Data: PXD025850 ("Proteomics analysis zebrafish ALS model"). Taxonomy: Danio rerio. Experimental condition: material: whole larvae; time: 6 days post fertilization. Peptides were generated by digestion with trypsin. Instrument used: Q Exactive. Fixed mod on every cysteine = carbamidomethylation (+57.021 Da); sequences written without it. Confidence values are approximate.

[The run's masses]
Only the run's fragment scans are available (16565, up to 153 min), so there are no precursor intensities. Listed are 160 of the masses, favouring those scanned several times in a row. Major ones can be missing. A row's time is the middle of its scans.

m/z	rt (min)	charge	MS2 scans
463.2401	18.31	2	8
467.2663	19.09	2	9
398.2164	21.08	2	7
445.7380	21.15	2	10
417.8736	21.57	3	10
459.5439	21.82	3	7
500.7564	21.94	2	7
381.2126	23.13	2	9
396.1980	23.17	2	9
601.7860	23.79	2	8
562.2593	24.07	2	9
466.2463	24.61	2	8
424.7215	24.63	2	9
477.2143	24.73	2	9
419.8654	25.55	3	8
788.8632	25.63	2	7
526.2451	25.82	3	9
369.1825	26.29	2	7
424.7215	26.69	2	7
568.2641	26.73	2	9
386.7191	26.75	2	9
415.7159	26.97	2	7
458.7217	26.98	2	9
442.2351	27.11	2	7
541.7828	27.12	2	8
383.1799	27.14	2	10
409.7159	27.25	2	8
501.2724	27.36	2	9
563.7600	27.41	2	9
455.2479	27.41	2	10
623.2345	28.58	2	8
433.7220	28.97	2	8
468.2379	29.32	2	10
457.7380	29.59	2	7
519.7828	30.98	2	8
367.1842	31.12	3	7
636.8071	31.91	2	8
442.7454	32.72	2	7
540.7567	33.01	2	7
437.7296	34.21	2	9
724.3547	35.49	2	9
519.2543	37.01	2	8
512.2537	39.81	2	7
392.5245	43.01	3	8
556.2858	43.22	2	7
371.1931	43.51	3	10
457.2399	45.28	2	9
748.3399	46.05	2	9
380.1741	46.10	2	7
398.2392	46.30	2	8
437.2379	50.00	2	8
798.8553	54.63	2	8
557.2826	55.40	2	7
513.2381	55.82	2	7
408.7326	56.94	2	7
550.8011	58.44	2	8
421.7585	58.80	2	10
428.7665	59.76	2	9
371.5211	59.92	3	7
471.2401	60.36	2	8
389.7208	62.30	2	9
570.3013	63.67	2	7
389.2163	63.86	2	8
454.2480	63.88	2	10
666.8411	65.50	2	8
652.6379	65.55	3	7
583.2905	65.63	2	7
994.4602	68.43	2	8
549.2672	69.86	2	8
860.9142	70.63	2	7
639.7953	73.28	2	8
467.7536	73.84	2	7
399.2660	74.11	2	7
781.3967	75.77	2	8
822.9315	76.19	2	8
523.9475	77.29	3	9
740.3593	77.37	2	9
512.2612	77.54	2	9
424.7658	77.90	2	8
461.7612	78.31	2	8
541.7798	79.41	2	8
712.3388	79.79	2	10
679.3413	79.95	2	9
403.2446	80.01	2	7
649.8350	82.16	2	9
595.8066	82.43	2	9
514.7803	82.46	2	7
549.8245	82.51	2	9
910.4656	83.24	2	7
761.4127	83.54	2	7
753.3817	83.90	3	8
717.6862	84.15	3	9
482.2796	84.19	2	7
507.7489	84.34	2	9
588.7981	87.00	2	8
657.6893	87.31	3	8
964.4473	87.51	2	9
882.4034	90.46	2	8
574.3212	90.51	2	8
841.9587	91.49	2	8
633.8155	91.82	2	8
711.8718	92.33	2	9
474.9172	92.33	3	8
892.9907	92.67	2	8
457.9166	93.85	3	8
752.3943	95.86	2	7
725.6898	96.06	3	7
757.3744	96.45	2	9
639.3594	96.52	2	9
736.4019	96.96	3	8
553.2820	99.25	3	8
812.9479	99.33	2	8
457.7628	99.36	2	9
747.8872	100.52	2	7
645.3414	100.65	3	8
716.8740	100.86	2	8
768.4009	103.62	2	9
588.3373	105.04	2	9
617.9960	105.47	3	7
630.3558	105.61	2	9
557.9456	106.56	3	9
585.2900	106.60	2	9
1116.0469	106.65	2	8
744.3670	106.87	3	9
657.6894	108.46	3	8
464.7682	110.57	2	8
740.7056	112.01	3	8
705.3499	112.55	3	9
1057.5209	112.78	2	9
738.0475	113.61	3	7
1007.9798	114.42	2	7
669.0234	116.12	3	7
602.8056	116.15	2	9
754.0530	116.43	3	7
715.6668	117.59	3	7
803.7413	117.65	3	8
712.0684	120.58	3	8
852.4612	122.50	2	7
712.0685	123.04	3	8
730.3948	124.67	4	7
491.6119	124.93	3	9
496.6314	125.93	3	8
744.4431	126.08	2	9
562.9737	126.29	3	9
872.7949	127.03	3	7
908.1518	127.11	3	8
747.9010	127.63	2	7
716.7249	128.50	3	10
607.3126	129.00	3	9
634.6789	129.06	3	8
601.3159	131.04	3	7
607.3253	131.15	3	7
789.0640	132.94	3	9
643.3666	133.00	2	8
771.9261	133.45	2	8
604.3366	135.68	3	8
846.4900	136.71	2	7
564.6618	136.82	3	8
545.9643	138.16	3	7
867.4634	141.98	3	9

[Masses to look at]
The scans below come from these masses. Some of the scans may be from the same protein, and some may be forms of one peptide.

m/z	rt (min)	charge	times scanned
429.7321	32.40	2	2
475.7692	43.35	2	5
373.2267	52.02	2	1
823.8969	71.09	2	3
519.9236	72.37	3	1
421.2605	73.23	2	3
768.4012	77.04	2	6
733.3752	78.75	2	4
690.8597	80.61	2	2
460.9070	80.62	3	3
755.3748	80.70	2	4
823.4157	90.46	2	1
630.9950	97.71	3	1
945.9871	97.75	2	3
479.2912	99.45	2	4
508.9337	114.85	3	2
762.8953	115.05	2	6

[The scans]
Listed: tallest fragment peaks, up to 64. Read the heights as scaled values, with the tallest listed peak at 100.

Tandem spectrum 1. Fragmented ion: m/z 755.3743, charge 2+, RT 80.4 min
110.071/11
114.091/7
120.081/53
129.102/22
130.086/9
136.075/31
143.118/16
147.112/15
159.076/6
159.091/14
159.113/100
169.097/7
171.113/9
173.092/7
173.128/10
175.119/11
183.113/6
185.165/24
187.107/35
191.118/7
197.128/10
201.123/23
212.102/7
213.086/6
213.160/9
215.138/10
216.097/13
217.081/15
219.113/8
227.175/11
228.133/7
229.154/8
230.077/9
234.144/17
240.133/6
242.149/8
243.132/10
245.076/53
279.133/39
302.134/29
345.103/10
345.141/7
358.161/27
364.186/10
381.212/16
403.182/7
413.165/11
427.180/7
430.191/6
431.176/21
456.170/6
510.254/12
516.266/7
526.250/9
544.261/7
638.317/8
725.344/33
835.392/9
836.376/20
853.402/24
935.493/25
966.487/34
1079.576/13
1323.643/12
Fragment ions: y(1) +K 147.112, y(2) +S 234.144, y(3) +F 381.212, y(4) +E 510.254, y(5) +Q 638.317, y(6) +S 725.344, y(7) +Q 853.402, y(8) +L 966.487, y(9) +L 1079.576, y(11) +DE 1323.643, b(2) +SV 187.107, b(3) +D 302.134, b(4) +E 431.176, b(5) +L 544.261, y(1)-H2O 129.102, y(1)-NH3 130.086, y(3)-NH3 364.186, y(7)-H2O 835.392, y(7)-NH3 836.376, b(2)-H2O 169.097, b(4)-H2O 413.165, b(5)-H2O 526.250, a(2) 159.113, a(4) 403.182, a(5) 516.266, EL-CO internal 215.138, QS internal 216.097, DE-CO internal 217.081, LL internal 227.175, LQ internal 242.149, EL internal 243.132, DE internal 245.076, SQE internal 345.141, DEL internal 358.161, Imm-F 120.081
Interpretation: SVDELLQSQEFSK
Chance of being right: 99%
Not ruled out: -

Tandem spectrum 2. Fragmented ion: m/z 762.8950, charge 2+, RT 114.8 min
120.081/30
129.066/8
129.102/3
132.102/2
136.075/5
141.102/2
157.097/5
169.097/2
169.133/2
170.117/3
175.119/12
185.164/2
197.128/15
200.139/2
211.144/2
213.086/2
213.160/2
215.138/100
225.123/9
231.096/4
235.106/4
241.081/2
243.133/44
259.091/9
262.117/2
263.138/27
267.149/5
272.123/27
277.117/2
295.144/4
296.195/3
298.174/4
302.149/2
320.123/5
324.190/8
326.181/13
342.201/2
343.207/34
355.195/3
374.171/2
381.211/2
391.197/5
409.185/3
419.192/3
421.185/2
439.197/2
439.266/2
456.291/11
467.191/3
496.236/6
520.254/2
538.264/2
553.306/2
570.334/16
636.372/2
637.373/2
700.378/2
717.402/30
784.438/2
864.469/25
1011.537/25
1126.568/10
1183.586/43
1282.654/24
Fragment ions: y(1) +R 175.119, y(3) +PA 343.207, y(4) +L 456.291, y(5) +N 570.334, y(6) +F 717.402, y(7) +F 864.469, y(8) +F 1011.537, y(9) +D 1126.568, y(10) +G 1183.586, y(11) +V 1282.654, b(2) +EI 243.133, b(3) +V 342.201, y(3)-NH3 326.181, y(4)-NH3 439.266, y(5)-NH3 553.306, y(6)-NH3 700.378, b(2)-H2O 225.123, b(3)-H2O 324.190, b(4)-H2O 381.211, b(5)-H2O 496.236, a(2) 215.138, VG-CO internal 129.102, PA-CO internal 141.102, VG internal 157.097, PA internal 169.097, IV-CO internal 185.164, LP internal 211.144, IV internal 213.160, FN internal 262.117, FF-CO internal 267.149, VGD internal 272.123, FF internal 295.144, GDF internal 320.123, FFN internal 409.185, VGDF internal 419.192, GDFF internal 467.191, Imm-F 120.081
Interpretation: EIVGDFFFNLPAR
Chance of being right: 99%
Not ruled out: -

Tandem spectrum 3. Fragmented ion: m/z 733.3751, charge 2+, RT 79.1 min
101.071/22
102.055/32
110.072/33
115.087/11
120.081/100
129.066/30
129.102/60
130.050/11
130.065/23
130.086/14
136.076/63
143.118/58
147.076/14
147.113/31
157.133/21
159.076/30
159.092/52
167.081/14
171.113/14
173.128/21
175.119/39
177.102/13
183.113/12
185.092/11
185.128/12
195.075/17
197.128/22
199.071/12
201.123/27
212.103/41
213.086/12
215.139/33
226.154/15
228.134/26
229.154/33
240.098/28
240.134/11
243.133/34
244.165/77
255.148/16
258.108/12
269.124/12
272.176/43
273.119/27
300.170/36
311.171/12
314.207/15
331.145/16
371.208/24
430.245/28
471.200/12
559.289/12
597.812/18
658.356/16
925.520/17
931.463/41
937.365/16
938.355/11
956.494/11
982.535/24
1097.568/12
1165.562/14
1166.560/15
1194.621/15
Fragment ions: y(1) +K 147.113, y(2) +P 244.165, y(3) +W 430.245, y(4) +E 559.289, y(5) +V 658.356, y(8) +PGL 925.520, y(9) +G 982.535, b(2) +TG 159.076, b(3) +N 273.119, y(1)-H2O 129.102, y(1)-NH3 130.086, y(2)-H2O 226.154, GPG internal 212.103, GNP internal 269.124, Imm-E 102.055, Imm-W 159.092
Interpretation: TGNPNGPGLVEWPK
Chance of being right: 99%
Not ruled out: -

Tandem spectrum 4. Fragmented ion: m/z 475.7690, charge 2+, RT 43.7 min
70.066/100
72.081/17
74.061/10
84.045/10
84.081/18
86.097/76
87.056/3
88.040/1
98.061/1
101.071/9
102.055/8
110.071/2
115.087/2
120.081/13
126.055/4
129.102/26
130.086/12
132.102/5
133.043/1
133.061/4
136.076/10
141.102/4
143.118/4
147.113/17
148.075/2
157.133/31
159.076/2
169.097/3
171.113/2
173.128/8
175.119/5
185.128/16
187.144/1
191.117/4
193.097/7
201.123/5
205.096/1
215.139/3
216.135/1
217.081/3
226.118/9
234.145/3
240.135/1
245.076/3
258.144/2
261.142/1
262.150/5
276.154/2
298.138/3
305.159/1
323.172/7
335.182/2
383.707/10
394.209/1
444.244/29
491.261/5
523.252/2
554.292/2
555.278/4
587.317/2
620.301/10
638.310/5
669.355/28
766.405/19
Fragment ions: y(1) +K 147.113, y(2) +E 276.154, y(4) +PA 444.244, y(6) +PQ 669.355, y(6)++ 335.182, y(7) +P 766.405, y(7)++ 383.707, b(2) +LA 185.128, y(1)-H2O 129.102, y(1)-NH3 130.086, y(2)-H2O 258.144, y(5)-H2O 554.292, y(5)-NH3 555.278, b(6)-NH3 587.317, a(2) 157.133, AP-CO internal 141.102, AP internal 169.097, PQ internal 226.118, PAE internal 298.138, PPQ internal 323.172, APPQ internal 394.209, PPQPA internal 491.261, PQPAE internal 523.252, PPQPAE internal 620.301, Imm-P 70.066, Imm-E-H2O 84.045, Imm-K-NH3 84.081, Imm-L/I 86.097, Imm-Q 101.071, Imm-E 102.055
Interpretation: LAPPQPAEK
Chance of being right: 98%
Not ruled out: -

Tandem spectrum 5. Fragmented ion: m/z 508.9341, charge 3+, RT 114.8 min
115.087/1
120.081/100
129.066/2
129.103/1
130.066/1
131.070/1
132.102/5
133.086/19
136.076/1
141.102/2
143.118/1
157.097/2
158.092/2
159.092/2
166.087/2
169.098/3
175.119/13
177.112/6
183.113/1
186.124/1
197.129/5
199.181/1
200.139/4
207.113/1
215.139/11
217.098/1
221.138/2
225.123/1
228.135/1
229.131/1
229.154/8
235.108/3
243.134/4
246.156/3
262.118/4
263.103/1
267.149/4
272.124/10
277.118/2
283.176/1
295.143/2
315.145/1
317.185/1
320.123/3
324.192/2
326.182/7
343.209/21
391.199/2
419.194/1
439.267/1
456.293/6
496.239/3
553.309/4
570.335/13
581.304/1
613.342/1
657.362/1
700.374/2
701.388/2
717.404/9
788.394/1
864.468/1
The same neutral mass as scan 2, in a different charge state and at about the same time. Recurring here: scan 2's b(2), y(1), y(3), y(4), y(5), y(6) and y(7).
Fragment ions: y(1) +R 175.119, y(2) +A 246.156, y(3) +P 343.209, y(4) +L 456.293, y(5) +N 570.335, y(6) +F 717.404, y(7) +F 864.468, b(2) +EI 243.134, y(1)-NH3 158.092, y(2)-NH3 229.131, y(3)-NH3 326.182, y(4)-NH3 439.267, y(5)-NH3 553.309, y(6)-NH3 700.374, b(2)-H2O 225.123, b(3)-H2O 324.192, b(5)-H2O 496.239, a(2) 215.139, VG-CO internal 129.103, PA-CO internal 141.102, VG internal 157.097, PA internal 169.098, NL-CO internal 200.139, NL internal 228.135, DF-CO internal 235.108, FN internal 262.118, DF internal 263.103, FF-CO internal 267.149, VGD internal 272.124, FF internal 295.143, GDF internal 320.123, VGDF internal 419.194, Imm-F 120.081
Interpretation: EIVGDFFFNLPAR
Chance of being right: 99%
Not ruled out: -

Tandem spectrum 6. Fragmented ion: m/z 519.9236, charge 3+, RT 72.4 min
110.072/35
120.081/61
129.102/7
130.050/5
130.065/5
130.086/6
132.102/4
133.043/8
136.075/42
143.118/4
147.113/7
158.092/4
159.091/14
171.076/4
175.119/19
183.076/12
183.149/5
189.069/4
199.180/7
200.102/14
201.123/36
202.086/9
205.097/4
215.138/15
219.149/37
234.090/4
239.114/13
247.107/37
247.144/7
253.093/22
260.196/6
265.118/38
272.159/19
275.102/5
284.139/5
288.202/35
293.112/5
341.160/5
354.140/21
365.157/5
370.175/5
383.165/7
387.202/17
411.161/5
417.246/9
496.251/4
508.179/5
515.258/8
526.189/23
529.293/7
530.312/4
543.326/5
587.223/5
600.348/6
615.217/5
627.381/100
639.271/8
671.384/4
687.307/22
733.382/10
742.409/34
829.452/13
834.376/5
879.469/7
Fragment ions: y(1) +R 175.119, y(2) +I 288.202, y(3) +E 417.246, y(5) +PI 627.381, y(6) +D 742.409, y(7) +H 879.469, b(2) +EY 293.112, y(1)-NH3 158.092, b(2)-H2O 275.102, a(2) 265.118, DTH internal 354.140, GDTH internal 411.161, Imm-H 110.072, Imm-Y 136.075
Interpretation: EYLGDTHDPIEIR
Chance of being right: 99%
Not ruled out: -

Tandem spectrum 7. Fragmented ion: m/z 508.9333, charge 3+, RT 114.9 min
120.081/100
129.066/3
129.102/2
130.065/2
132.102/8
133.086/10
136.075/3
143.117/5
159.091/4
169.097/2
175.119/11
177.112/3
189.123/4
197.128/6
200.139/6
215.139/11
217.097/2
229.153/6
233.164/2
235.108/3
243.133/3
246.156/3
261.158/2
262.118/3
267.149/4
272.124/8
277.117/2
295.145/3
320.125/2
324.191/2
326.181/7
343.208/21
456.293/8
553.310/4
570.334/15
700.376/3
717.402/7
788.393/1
Same precursor as scan 5 and at about the same time. The peaks in common include scan 5's b(2), y(1), y(2), y(3), y(4), y(5) and y(6).
Fragment ions: y(1) +R 175.119, y(2) +A 246.156, y(3) +P 343.208, y(4) +L 456.293, y(5) +N 570.334, y(6) +F 717.402, b(2) +EI 243.133, y(3)-NH3 326.181, y(5)-NH3 553.310, y(6)-NH3 700.376, b(3)-H2O 324.191, a(2) 215.139, PA internal 169.097, FN internal 262.118, FF-CO internal 267.149, VGD internal 272.124, FF internal 295.145, GDF internal 320.125, Imm-F 120.081
Interpretation: EIVGDFFFNLPAR
Chance of being right: 99%
Not ruled out: -

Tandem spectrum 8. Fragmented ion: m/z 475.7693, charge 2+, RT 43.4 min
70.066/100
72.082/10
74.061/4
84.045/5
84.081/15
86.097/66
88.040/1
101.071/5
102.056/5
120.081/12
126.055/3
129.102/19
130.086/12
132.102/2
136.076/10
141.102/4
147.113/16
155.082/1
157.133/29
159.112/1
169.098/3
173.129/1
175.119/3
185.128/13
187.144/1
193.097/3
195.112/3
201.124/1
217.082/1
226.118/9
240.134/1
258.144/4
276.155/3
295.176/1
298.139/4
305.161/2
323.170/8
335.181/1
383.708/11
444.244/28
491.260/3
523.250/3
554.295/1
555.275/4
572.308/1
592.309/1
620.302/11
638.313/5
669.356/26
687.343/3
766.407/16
The same precursor as scan 4 and at about the same time. Recurring here: scan 4's b(2), y(1), y(2), y(4), y(6), y(6)++, y(7) and y(7)++.
Fragment ions: y(1) +K 147.113, y(2) +E 276.155, y(4) +PA 444.244, y(5) +Q 572.308, y(6) +P 669.356, y(6)++ 335.181, y(7) +P 766.407, y(7)++ 383.708, b(2) +LA 185.128, y(1)-H2O 129.102, y(1)-NH3 130.086, y(2)-H2O 258.144, y(5)-H2O 554.295, y(5)-NH3 555.275, a(2) 157.133, AP-CO internal 141.102, AP internal 169.098, PP internal 195.112, PQ internal 226.118, PAE internal 298.139, PPQ internal 323.170, PPQPA internal 491.260, PQPAE internal 523.250, PPQPAE internal 620.302, Imm-P 70.066, Imm-E-H2O 84.045, Imm-K-NH3 84.081, Imm-L/I 86.097, Imm-Q 101.071, Imm-E 102.056
Interpretation: LAPPQPAEK
Chance of being right: 99%
Not ruled out: -

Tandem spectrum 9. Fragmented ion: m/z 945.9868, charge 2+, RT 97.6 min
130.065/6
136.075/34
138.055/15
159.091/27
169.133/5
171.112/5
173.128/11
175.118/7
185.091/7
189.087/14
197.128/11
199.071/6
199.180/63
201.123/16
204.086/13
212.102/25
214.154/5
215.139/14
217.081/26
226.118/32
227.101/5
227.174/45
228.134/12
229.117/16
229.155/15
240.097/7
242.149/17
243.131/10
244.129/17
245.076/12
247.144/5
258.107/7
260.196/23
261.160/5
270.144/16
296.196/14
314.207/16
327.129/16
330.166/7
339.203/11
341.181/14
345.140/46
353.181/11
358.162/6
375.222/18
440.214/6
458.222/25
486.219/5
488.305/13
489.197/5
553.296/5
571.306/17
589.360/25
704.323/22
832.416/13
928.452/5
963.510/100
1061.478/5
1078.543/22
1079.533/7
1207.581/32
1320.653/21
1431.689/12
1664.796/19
Fragment ions: y(2) +KL 260.196, y(3) +D 375.222, y(4) +L 488.305, y(8) 963.510, y(9) +D 1078.543, y(10) +E 1207.581, y(11) +L 1320.653, y(14) +SEQ 1664.796, b(2) +LL 227.174, b(3) +S 314.207, b(5) +EQ 571.306, b(8) +LED 928.452, y(12)-NH3 1431.689, b(3)-H2O 296.196, b(5)-H2O 553.296, a(2) 199.180, LS-CO internal 173.128, SE-CO internal 189.087, TL-H2O internal 197.128, SE-H2O internal 199.071, LS internal 201.123, PN internal 212.102, QL-CO internal 214.154, TL internal 215.139, SE internal 217.081, LD internal 229.117, EQ-H2O internal 240.097, QL internal 242.149, LE internal 243.131, DK internal 244.129, ED internal 245.076, EQ internal 258.107, DPN internal 327.129, LSE internal 330.166, SEQ internal 345.140, LED internal 358.162, LSEQ internal 458.222, QLED internal 486.219, PNYTLD internal 704.323, Imm-Y 136.075
Interpretation: LLSEQLEDPNYTLDKL
Chance of being right: 99%
Not ruled out: -

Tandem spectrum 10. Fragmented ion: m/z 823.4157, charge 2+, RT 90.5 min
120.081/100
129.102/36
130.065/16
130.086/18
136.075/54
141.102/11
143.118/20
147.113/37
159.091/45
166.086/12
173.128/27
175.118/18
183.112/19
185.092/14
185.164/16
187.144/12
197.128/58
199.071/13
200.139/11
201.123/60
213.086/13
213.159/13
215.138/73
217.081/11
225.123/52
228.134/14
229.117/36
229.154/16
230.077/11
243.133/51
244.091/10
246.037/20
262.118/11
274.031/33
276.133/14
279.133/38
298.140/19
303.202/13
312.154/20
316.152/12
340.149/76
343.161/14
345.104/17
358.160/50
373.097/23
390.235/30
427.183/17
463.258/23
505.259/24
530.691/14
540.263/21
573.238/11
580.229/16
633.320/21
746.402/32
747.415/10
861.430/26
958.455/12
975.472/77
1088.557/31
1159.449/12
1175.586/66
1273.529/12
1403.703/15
Fragment ions: y(1) +K 147.113, y(3) +GV 303.202, y(4) +S 390.235, y(5) +D 505.259, y(6) +Q 633.320, y(7) +L 746.402, y(8) +D 861.430, y(9) +N 975.472, y(10) +I 1088.557, y(11) +S 1175.586, y(13) +DL 1403.703, b(2) +EL 243.133, b(3) +D 358.160, y(1)-H2O 129.102, y(1)-NH3 130.086, y(2)-NH3 229.154, b(2)-H2O 225.123, b(3)-H2O 340.149, b(5)-H2O 540.263, a(2) 215.138, LS-CO internal 173.128, LS-H2O internal 183.112, IN-CO internal 200.139, LS internal 201.123, IN internal 228.134, LD internal 229.117, ND internal 230.077, QD internal 244.091, DLS-H2O internal 298.140, DLS internal 316.152, IND internal 343.161
Interpretation: ELDLSINDLQDSGVK
Chance of being right: 99%
Not ruled out: -

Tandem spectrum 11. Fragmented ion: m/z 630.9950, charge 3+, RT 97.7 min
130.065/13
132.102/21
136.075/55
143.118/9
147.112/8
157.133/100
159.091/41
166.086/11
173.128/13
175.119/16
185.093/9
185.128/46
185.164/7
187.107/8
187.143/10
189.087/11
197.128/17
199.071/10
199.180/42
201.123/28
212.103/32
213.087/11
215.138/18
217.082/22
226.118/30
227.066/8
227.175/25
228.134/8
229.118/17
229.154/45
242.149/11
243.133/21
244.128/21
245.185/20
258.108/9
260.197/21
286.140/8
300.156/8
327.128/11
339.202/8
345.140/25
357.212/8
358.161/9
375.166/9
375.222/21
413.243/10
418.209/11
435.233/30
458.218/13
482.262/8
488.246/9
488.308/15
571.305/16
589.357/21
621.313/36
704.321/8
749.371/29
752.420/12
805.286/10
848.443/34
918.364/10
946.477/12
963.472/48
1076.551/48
The same neutral mass as scan 9, at another charge and at about the same time. The peaks in common include that scan's b(2), b(5), y(2), y(3) and y(4).
Fragment ions: y(1) +L 132.102, y(2) +K 260.197, y(3) +D 375.222, y(4) +L 488.308, y(5) +T 589.357, y(6) +Y 752.420, y(8)++ +PN 482.262, b(2) +LL 227.175, b(5) +SEQ 571.305, y(3)-H2O 357.212, y(7)-H2O 848.443, y(8)-NH3 946.477, a(2) 199.180, DPN internal 327.128, SEQ internal 345.140, LED internal 358.161, PNY internal 375.166, PNYTLD internal 704.321, Imm-Y 136.075
Interpretation: LLSEQLEDPNYTLDKL
Chance of being right: 99%
Not ruled out: -

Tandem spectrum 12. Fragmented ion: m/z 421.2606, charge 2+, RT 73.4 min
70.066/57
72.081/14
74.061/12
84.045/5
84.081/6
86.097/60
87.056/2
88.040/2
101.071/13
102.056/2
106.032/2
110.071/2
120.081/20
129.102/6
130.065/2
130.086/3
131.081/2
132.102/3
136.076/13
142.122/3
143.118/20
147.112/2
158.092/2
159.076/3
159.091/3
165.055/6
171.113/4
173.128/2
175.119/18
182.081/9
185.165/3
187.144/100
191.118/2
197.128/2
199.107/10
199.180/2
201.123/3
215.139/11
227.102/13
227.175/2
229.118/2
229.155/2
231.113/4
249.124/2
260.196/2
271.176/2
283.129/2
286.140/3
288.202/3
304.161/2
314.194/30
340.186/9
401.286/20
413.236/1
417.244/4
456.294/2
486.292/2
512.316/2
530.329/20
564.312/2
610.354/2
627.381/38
Fragment ions: y(1) +R 175.119, y(2) +I 288.202, y(3) +L 401.286, y(4) +E 530.329, y(5) +P 627.381, y(5)++ 314.194, b(2) +TL 215.139, y(1)-NH3 158.092, y(2)-NH3 271.176, y(4)-H2O 512.316, y(5)-NH3 610.354, b(2)-H2O 197.128, a(1) 74.061, a(2) 187.144, PE-CO internal 199.107, LI-CO internal 199.180, PE internal 227.102, LI internal 227.175, LPE internal 340.186, Imm-P 70.066, Imm-E-H2O 84.045, Imm-L/I 86.097, Imm-E 102.056
Interpretation: TLPELIR
Chance of being right: 98%
Not ruled out: -

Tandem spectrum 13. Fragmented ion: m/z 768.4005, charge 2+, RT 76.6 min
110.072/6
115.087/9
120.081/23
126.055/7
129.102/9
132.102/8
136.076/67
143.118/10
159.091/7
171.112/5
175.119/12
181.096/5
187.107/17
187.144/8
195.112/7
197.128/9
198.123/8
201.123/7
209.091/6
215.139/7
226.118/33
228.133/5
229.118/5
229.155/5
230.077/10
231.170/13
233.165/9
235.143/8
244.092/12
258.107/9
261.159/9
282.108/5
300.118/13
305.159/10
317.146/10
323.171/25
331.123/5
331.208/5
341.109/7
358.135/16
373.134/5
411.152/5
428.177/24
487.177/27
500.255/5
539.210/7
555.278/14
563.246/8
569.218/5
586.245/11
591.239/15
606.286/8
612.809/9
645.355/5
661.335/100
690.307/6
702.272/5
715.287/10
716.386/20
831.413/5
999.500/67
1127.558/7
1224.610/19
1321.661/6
Fragment ions: y(1) +R 175.119, y(3) +GV 331.208, y(6) +AWQ 716.386, y(7) +D 831.413, y(9) +PA 999.500, y(9)++ 500.255, y(10) +Q 1127.558, y(11) +P 1224.610, y(11)++ 612.809, y(12) +P 1321.661, y(12)++ 661.335, b(2) +LT 215.139, y(10)-H2O++ 555.278, b(2)-H2O 197.128, a(2) 187.144, ADA internal 258.107, PPQ internal 323.171, PPQPAD internal 606.286, Imm-W 159.091
Interpretation: LTPPQPADAWQGVR
Chance of being right: 99%
Not ruled out: -

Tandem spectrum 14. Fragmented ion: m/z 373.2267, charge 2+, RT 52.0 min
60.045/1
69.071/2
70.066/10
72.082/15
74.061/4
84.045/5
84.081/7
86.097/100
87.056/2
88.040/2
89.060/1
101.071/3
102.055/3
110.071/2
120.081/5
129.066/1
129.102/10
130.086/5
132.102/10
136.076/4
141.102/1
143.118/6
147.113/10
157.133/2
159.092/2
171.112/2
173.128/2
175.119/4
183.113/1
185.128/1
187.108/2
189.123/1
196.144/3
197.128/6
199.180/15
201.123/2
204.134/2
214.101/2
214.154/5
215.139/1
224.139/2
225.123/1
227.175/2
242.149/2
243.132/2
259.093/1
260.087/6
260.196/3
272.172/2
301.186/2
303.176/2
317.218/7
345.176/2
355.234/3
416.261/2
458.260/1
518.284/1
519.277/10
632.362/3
Fragment ions: y(1) +K 147.113, y(2) +L 260.196, y(3) +G 317.218, y(5) +SD 519.277, y(6) +L 632.362, b(2) +LL 227.175, y(1)-H2O 129.102, y(1)-NH3 130.086, a(2) 199.180, GL-CO internal 143.118, GL internal 171.112, LS-CO internal 173.128, LS-H2O internal 183.113, LS internal 201.123, SDG internal 260.087, Imm-S 60.045, Imm-K-NH3 84.081, Imm-L/I 86.097, Imm-D 88.040
Interpretation: LLSDGLK
Chance of being right: 50%
Not ruled out: IISDGLK (prob. 20%); ILSDGLK (prob. 20%)

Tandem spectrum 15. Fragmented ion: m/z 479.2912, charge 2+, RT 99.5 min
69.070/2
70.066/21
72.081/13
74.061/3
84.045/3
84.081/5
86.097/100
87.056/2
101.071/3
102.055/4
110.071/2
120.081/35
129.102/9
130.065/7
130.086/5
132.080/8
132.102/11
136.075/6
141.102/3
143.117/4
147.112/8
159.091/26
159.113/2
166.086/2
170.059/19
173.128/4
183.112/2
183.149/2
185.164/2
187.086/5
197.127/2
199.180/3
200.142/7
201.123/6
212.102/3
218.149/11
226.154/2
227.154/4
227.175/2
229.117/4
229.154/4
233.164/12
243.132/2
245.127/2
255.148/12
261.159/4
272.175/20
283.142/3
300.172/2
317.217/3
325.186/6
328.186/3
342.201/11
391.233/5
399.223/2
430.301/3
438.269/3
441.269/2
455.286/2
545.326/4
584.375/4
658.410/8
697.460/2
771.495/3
Fragment ions: y(1) +K 147.112, y(2) +A 218.149, y(3) +V 317.217, y(4) +L 430.301, y(5) +D 545.326, y(6) +I 658.410, y(7) +I 771.495, b(2) +WI 300.172, y(1)-H2O 129.102, y(1)-NH3 130.086, y(2)-NH3 201.123, a(2) 272.175, II-CO internal 199.180, II internal 227.175, ID internal 229.117, DLV internal 328.186, IID internal 342.201, DLVA internal 399.223, IDLV internal 441.269, IIDL internal 455.286, Imm-V 72.081, Imm-K-NH3 84.081, Imm-L/I 86.097, Imm-W 159.091
Interpretation: WIIDLVAK
Chance of being right: 99%
Not ruled out: -

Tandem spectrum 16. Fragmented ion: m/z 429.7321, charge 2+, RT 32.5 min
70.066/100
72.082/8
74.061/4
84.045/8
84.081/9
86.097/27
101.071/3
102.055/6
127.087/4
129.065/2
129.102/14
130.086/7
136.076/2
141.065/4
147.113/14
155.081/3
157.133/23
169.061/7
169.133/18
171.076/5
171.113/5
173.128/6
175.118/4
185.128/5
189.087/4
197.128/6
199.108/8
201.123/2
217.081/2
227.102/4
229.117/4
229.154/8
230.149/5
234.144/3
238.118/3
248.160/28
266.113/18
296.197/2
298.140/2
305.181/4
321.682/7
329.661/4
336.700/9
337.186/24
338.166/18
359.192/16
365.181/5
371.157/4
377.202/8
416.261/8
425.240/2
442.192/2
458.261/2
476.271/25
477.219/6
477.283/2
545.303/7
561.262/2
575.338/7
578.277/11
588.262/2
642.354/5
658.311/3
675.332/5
Fragment ions: y(1) +K 147.113, y(2) +T 248.160, y(3) +E 377.202, y(4) +V 476.271, y(5) +V 575.338, y(6)++ +P 336.700, y(1)-H2O 129.102, y(1)-NH3 130.086, y(2)-H2O 230.149, y(3)-H2O 359.192, y(4)-H2O 458.261, b(2)-H2O 169.061, b(3)-H2O 266.113, b(4)-H2O 365.181, a(1) 102.055, GP-CO internal 127.087, GP internal 155.081, PV-CO internal 169.133, PV internal 197.128, VE-CO internal 201.123, VE internal 229.117, PVV internal 296.197, PVVE internal 425.240, Imm-P 70.066, Imm-V 72.082, Imm-T 74.061, Imm-E-H2O 84.045, Imm-K-NH3 84.081
Interpretation: EGPVVETK
Chance of being right: 99%
Not ruled out: -

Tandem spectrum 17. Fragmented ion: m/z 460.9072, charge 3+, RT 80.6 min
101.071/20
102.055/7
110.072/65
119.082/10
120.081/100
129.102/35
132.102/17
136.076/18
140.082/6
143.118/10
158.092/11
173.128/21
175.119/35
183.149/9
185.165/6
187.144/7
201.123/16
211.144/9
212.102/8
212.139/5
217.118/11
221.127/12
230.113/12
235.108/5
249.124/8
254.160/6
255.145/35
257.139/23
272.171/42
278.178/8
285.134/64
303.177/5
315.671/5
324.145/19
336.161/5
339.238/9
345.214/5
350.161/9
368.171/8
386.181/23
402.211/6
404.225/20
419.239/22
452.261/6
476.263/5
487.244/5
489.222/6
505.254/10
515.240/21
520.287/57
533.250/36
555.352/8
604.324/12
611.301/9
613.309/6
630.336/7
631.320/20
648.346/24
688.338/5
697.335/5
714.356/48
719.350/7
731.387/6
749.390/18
Fragment ions: y(1) +R 175.119, y(2) +P 272.171, y(3) +F 419.239, y(4) +T 520.287, y(5) +Q 648.346, y(6) +T 749.390, b(2) +HF 285.134, b(3) +T 386.181, b(4) +F 533.250, y(1)-NH3 158.092, y(2)-H2O 254.160, y(2)-NH3 255.145, y(3)-NH3 402.211, y(5)-H2O 630.336, y(5)-NH3 631.320, y(5)-H2O++ 315.671, y(6)-H2O 731.387, b(3)-H2O 368.171, b(4)-H2O 515.240, a(2) 257.139, a(4) 505.254, VT-CO internal 173.128, VT internal 201.123, TQ-H2O internal 212.102, FT-CO internal 221.127, TQ internal 230.113, FT internal 249.124, Imm-Q 101.071, Imm-H 110.072, Imm-F 120.081
Interpretation: HFTFVTQTFPR
Chance of being right: 99%
Not ruled out: -

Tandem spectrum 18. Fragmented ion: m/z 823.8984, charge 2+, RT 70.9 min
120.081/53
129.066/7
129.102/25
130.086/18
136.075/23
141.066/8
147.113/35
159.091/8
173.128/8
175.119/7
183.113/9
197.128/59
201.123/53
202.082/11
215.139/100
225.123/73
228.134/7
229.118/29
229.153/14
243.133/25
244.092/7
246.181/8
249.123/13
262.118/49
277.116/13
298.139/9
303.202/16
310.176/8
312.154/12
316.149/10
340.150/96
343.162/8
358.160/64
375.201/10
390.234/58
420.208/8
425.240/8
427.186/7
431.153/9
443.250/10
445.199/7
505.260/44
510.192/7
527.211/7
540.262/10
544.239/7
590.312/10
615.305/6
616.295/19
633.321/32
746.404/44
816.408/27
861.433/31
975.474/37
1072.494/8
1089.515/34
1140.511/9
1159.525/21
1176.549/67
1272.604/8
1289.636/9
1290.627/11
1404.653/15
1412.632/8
Fragment ions: y(1) +K 147.113, y(2) +V 246.181, y(3) +G 303.202, y(4) +S 390.234, y(5) +D 505.260, y(6) +Q 633.321, y(7) +L 746.404, y(8) +D 861.433, y(9) +N 975.474, y(10) +N 1089.515, y(11) +S 1176.549, y(12) +L 1289.636, y(13) +D 1404.653, b(2) +EL 243.133, b(3) +D 358.160, y(1)-H2O 129.102, y(1)-NH3 130.086, y(2)-NH3 229.153, y(6)-H2O 615.305, y(6)-NH3 616.295, y(10)-NH3 1072.494, y(11)-NH3 1159.525, y(12)-NH3 1272.604, b(2)-H2O 225.123, b(3)-H2O 340.150, b(5)-H2O 540.262, a(2) 215.139, LS-CO internal 173.128, LS-H2O internal 183.113, LS internal 201.123, SN internal 202.082, LD internal 229.118, QD internal 244.092, DLS-H2O internal 298.139, DLS internal 316.149, NDL internal 343.162, SNND internal 431.153
Interpretation: ELDLSNNDLQDSGVK
Chance of being right: 99%
Not ruled out: -

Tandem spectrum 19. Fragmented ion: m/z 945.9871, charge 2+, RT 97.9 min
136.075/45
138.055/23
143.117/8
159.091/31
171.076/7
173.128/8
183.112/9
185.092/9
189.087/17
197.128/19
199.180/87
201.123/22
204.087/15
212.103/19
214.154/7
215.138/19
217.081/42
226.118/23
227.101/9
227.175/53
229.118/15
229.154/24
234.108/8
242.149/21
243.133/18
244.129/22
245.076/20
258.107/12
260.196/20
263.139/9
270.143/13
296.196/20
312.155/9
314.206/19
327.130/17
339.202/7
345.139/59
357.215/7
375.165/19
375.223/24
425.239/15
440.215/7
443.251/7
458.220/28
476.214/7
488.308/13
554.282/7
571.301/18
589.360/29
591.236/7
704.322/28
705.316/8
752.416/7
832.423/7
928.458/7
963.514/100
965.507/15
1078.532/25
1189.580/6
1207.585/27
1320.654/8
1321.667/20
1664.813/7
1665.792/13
The same precursor as scan 9 and at about the same time. Shared peaks include scan 9's y(2), y(3), y(4), y(8), y(9), y(10), y(11) and y(14).
Fragment ions: y(2) +KL 260.196, y(3) +D 375.223, y(4) +L 488.308, y(5) +T 589.360, y(6) +Y 752.416, y(8) +PN 963.514, y(9) +D 1078.532, y(10) +E 1207.585, y(11) +L 1320.654, y(14) +SEQ 1664.813, b(2) +LL 227.175, b(3) +S 314.206, b(4) +E 443.251, b(5) +Q 571.301, b(8) +LED 928.458, y(3)-H2O 357.215, y(10)-H2O 1189.580, b(3)-H2O 296.196, b(4)-H2O 425.239, b(5)-NH3 554.282, a(2) 199.180, LS-CO internal 173.128, LS-H2O internal 183.112, SE-CO internal 189.087, TL-H2O internal 197.128, LS internal 201.123, PN internal 212.103, QL-CO internal 214.154, TL internal 215.138, SE internal 217.081, LD internal 229.118, QL internal 242.149, LE internal 243.133, DK internal 244.129, ED internal 245.076, EQ internal 258.107, DPN internal 327.130, SEQ internal 345.139, PNY internal 375.165, LSEQ internal 458.220, PNYT internal 476.214, PNYTLD internal 704.322, Imm-Y 136.075
Interpretation: LLSEQLEDPNYTLDKL
Chance of being right: 99%
Not ruled out: -

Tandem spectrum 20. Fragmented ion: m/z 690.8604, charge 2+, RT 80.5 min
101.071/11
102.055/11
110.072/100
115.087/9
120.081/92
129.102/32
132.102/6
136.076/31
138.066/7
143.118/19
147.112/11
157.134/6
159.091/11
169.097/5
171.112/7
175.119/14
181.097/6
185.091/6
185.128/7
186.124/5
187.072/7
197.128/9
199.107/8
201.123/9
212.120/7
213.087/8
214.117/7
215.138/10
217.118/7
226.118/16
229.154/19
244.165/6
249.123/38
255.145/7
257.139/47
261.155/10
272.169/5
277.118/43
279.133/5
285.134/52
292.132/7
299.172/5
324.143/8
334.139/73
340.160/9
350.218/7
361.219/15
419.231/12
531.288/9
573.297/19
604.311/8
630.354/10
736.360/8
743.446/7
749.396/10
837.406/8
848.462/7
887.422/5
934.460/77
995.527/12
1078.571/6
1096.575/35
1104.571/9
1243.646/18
The same neutral mass as scan 17, in a different charge state and at about the same time. Recurring here: that scan's b(2), y(1), y(2) and y(6).
Fragment ions: y(1) +R 175.119, y(2) +P 272.169, y(6) 749.396, y(7) +V 848.462, y(8) +F 995.527, y(9) +T 1096.575, y(10) +F 1243.646, b(2) +HF 285.134, y(2)-NH3 255.145, y(9)-H2O 1078.571, a(2) 257.139, Imm-Q 101.071, Imm-H 110.072, Imm-F 120.081
Interpretation: HFTFVTQTFPR
Chance of being right: 90%
Not ruled out: -
Likely also present: NKFDVPDAPQNVIVGNVNK, charge 3, m/z 690.03; its peaks: y(1) 147.112, y(2) 261.155, y(5) 531.288, b(5) 604.311, y(6) 630.354, b(8) 887.422

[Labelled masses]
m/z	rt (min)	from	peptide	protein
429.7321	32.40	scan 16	EGPVVETK	ces2b
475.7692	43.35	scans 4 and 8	LAPPQPAEK	ces2b
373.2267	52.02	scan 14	LLSDGLK (I or L uncertain)	Uncharacterized protein (A0AB32TQM8)
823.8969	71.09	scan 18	ELDLSNNDLQDSGVK	Uncharacterized protein (A0AB32TQM8)
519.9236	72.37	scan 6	EYLGDTHDPIEIR	ces2b
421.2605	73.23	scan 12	TLPELIR	ces2b
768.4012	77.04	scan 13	LTPPQPADAWQGVR	ces2b
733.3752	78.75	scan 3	TGNPNGPGLVEWPK	ces2b
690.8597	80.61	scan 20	HFTFVTQTFPR	ces2b
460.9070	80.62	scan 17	HFTFVTQTFPR	ces2b
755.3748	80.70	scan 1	SVDELLQSQEFSK	ces2b
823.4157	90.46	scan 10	ELDLSINDLQDSGVK	Uncharacterized protein (A0AB32TQM8)
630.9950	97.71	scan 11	LLSEQLEDPNYTLDKL	Uncharacterized protein (A0AB32TQM8)
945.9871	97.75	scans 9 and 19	LLSEQLEDPNYTLDKL	Uncharacterized protein (A0AB32TQM8)
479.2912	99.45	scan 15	WIIDLVAK	ces2b
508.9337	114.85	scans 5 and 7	EIVGDFFFNLPAR	ces2b
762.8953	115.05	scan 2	EIVGDFFFNLPAR	ces2b

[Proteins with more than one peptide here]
- Scans 1, 2, 3, 4, 5, 6, 7, 8, 12, 13, 15, 16, 17 and 20: 10 peptides of Uncharacterized protein ces2b (ces2b, A0A8M9PZ17). These scans cover residues 70-78, 536-546, 596-609, 846-858, 932-944, 1025-1038, 1079-1086, 1434-1454 and 1596-1602 of its 1611 residues.
- Scans 9, 10, 11, 14, 18 and 19: 4 peptides of Uncharacterized protein (LOC108184002, A0AB32TQM8). These scans cover residues 871-892, 929-943 and 1118-1133 of its 1323 residues.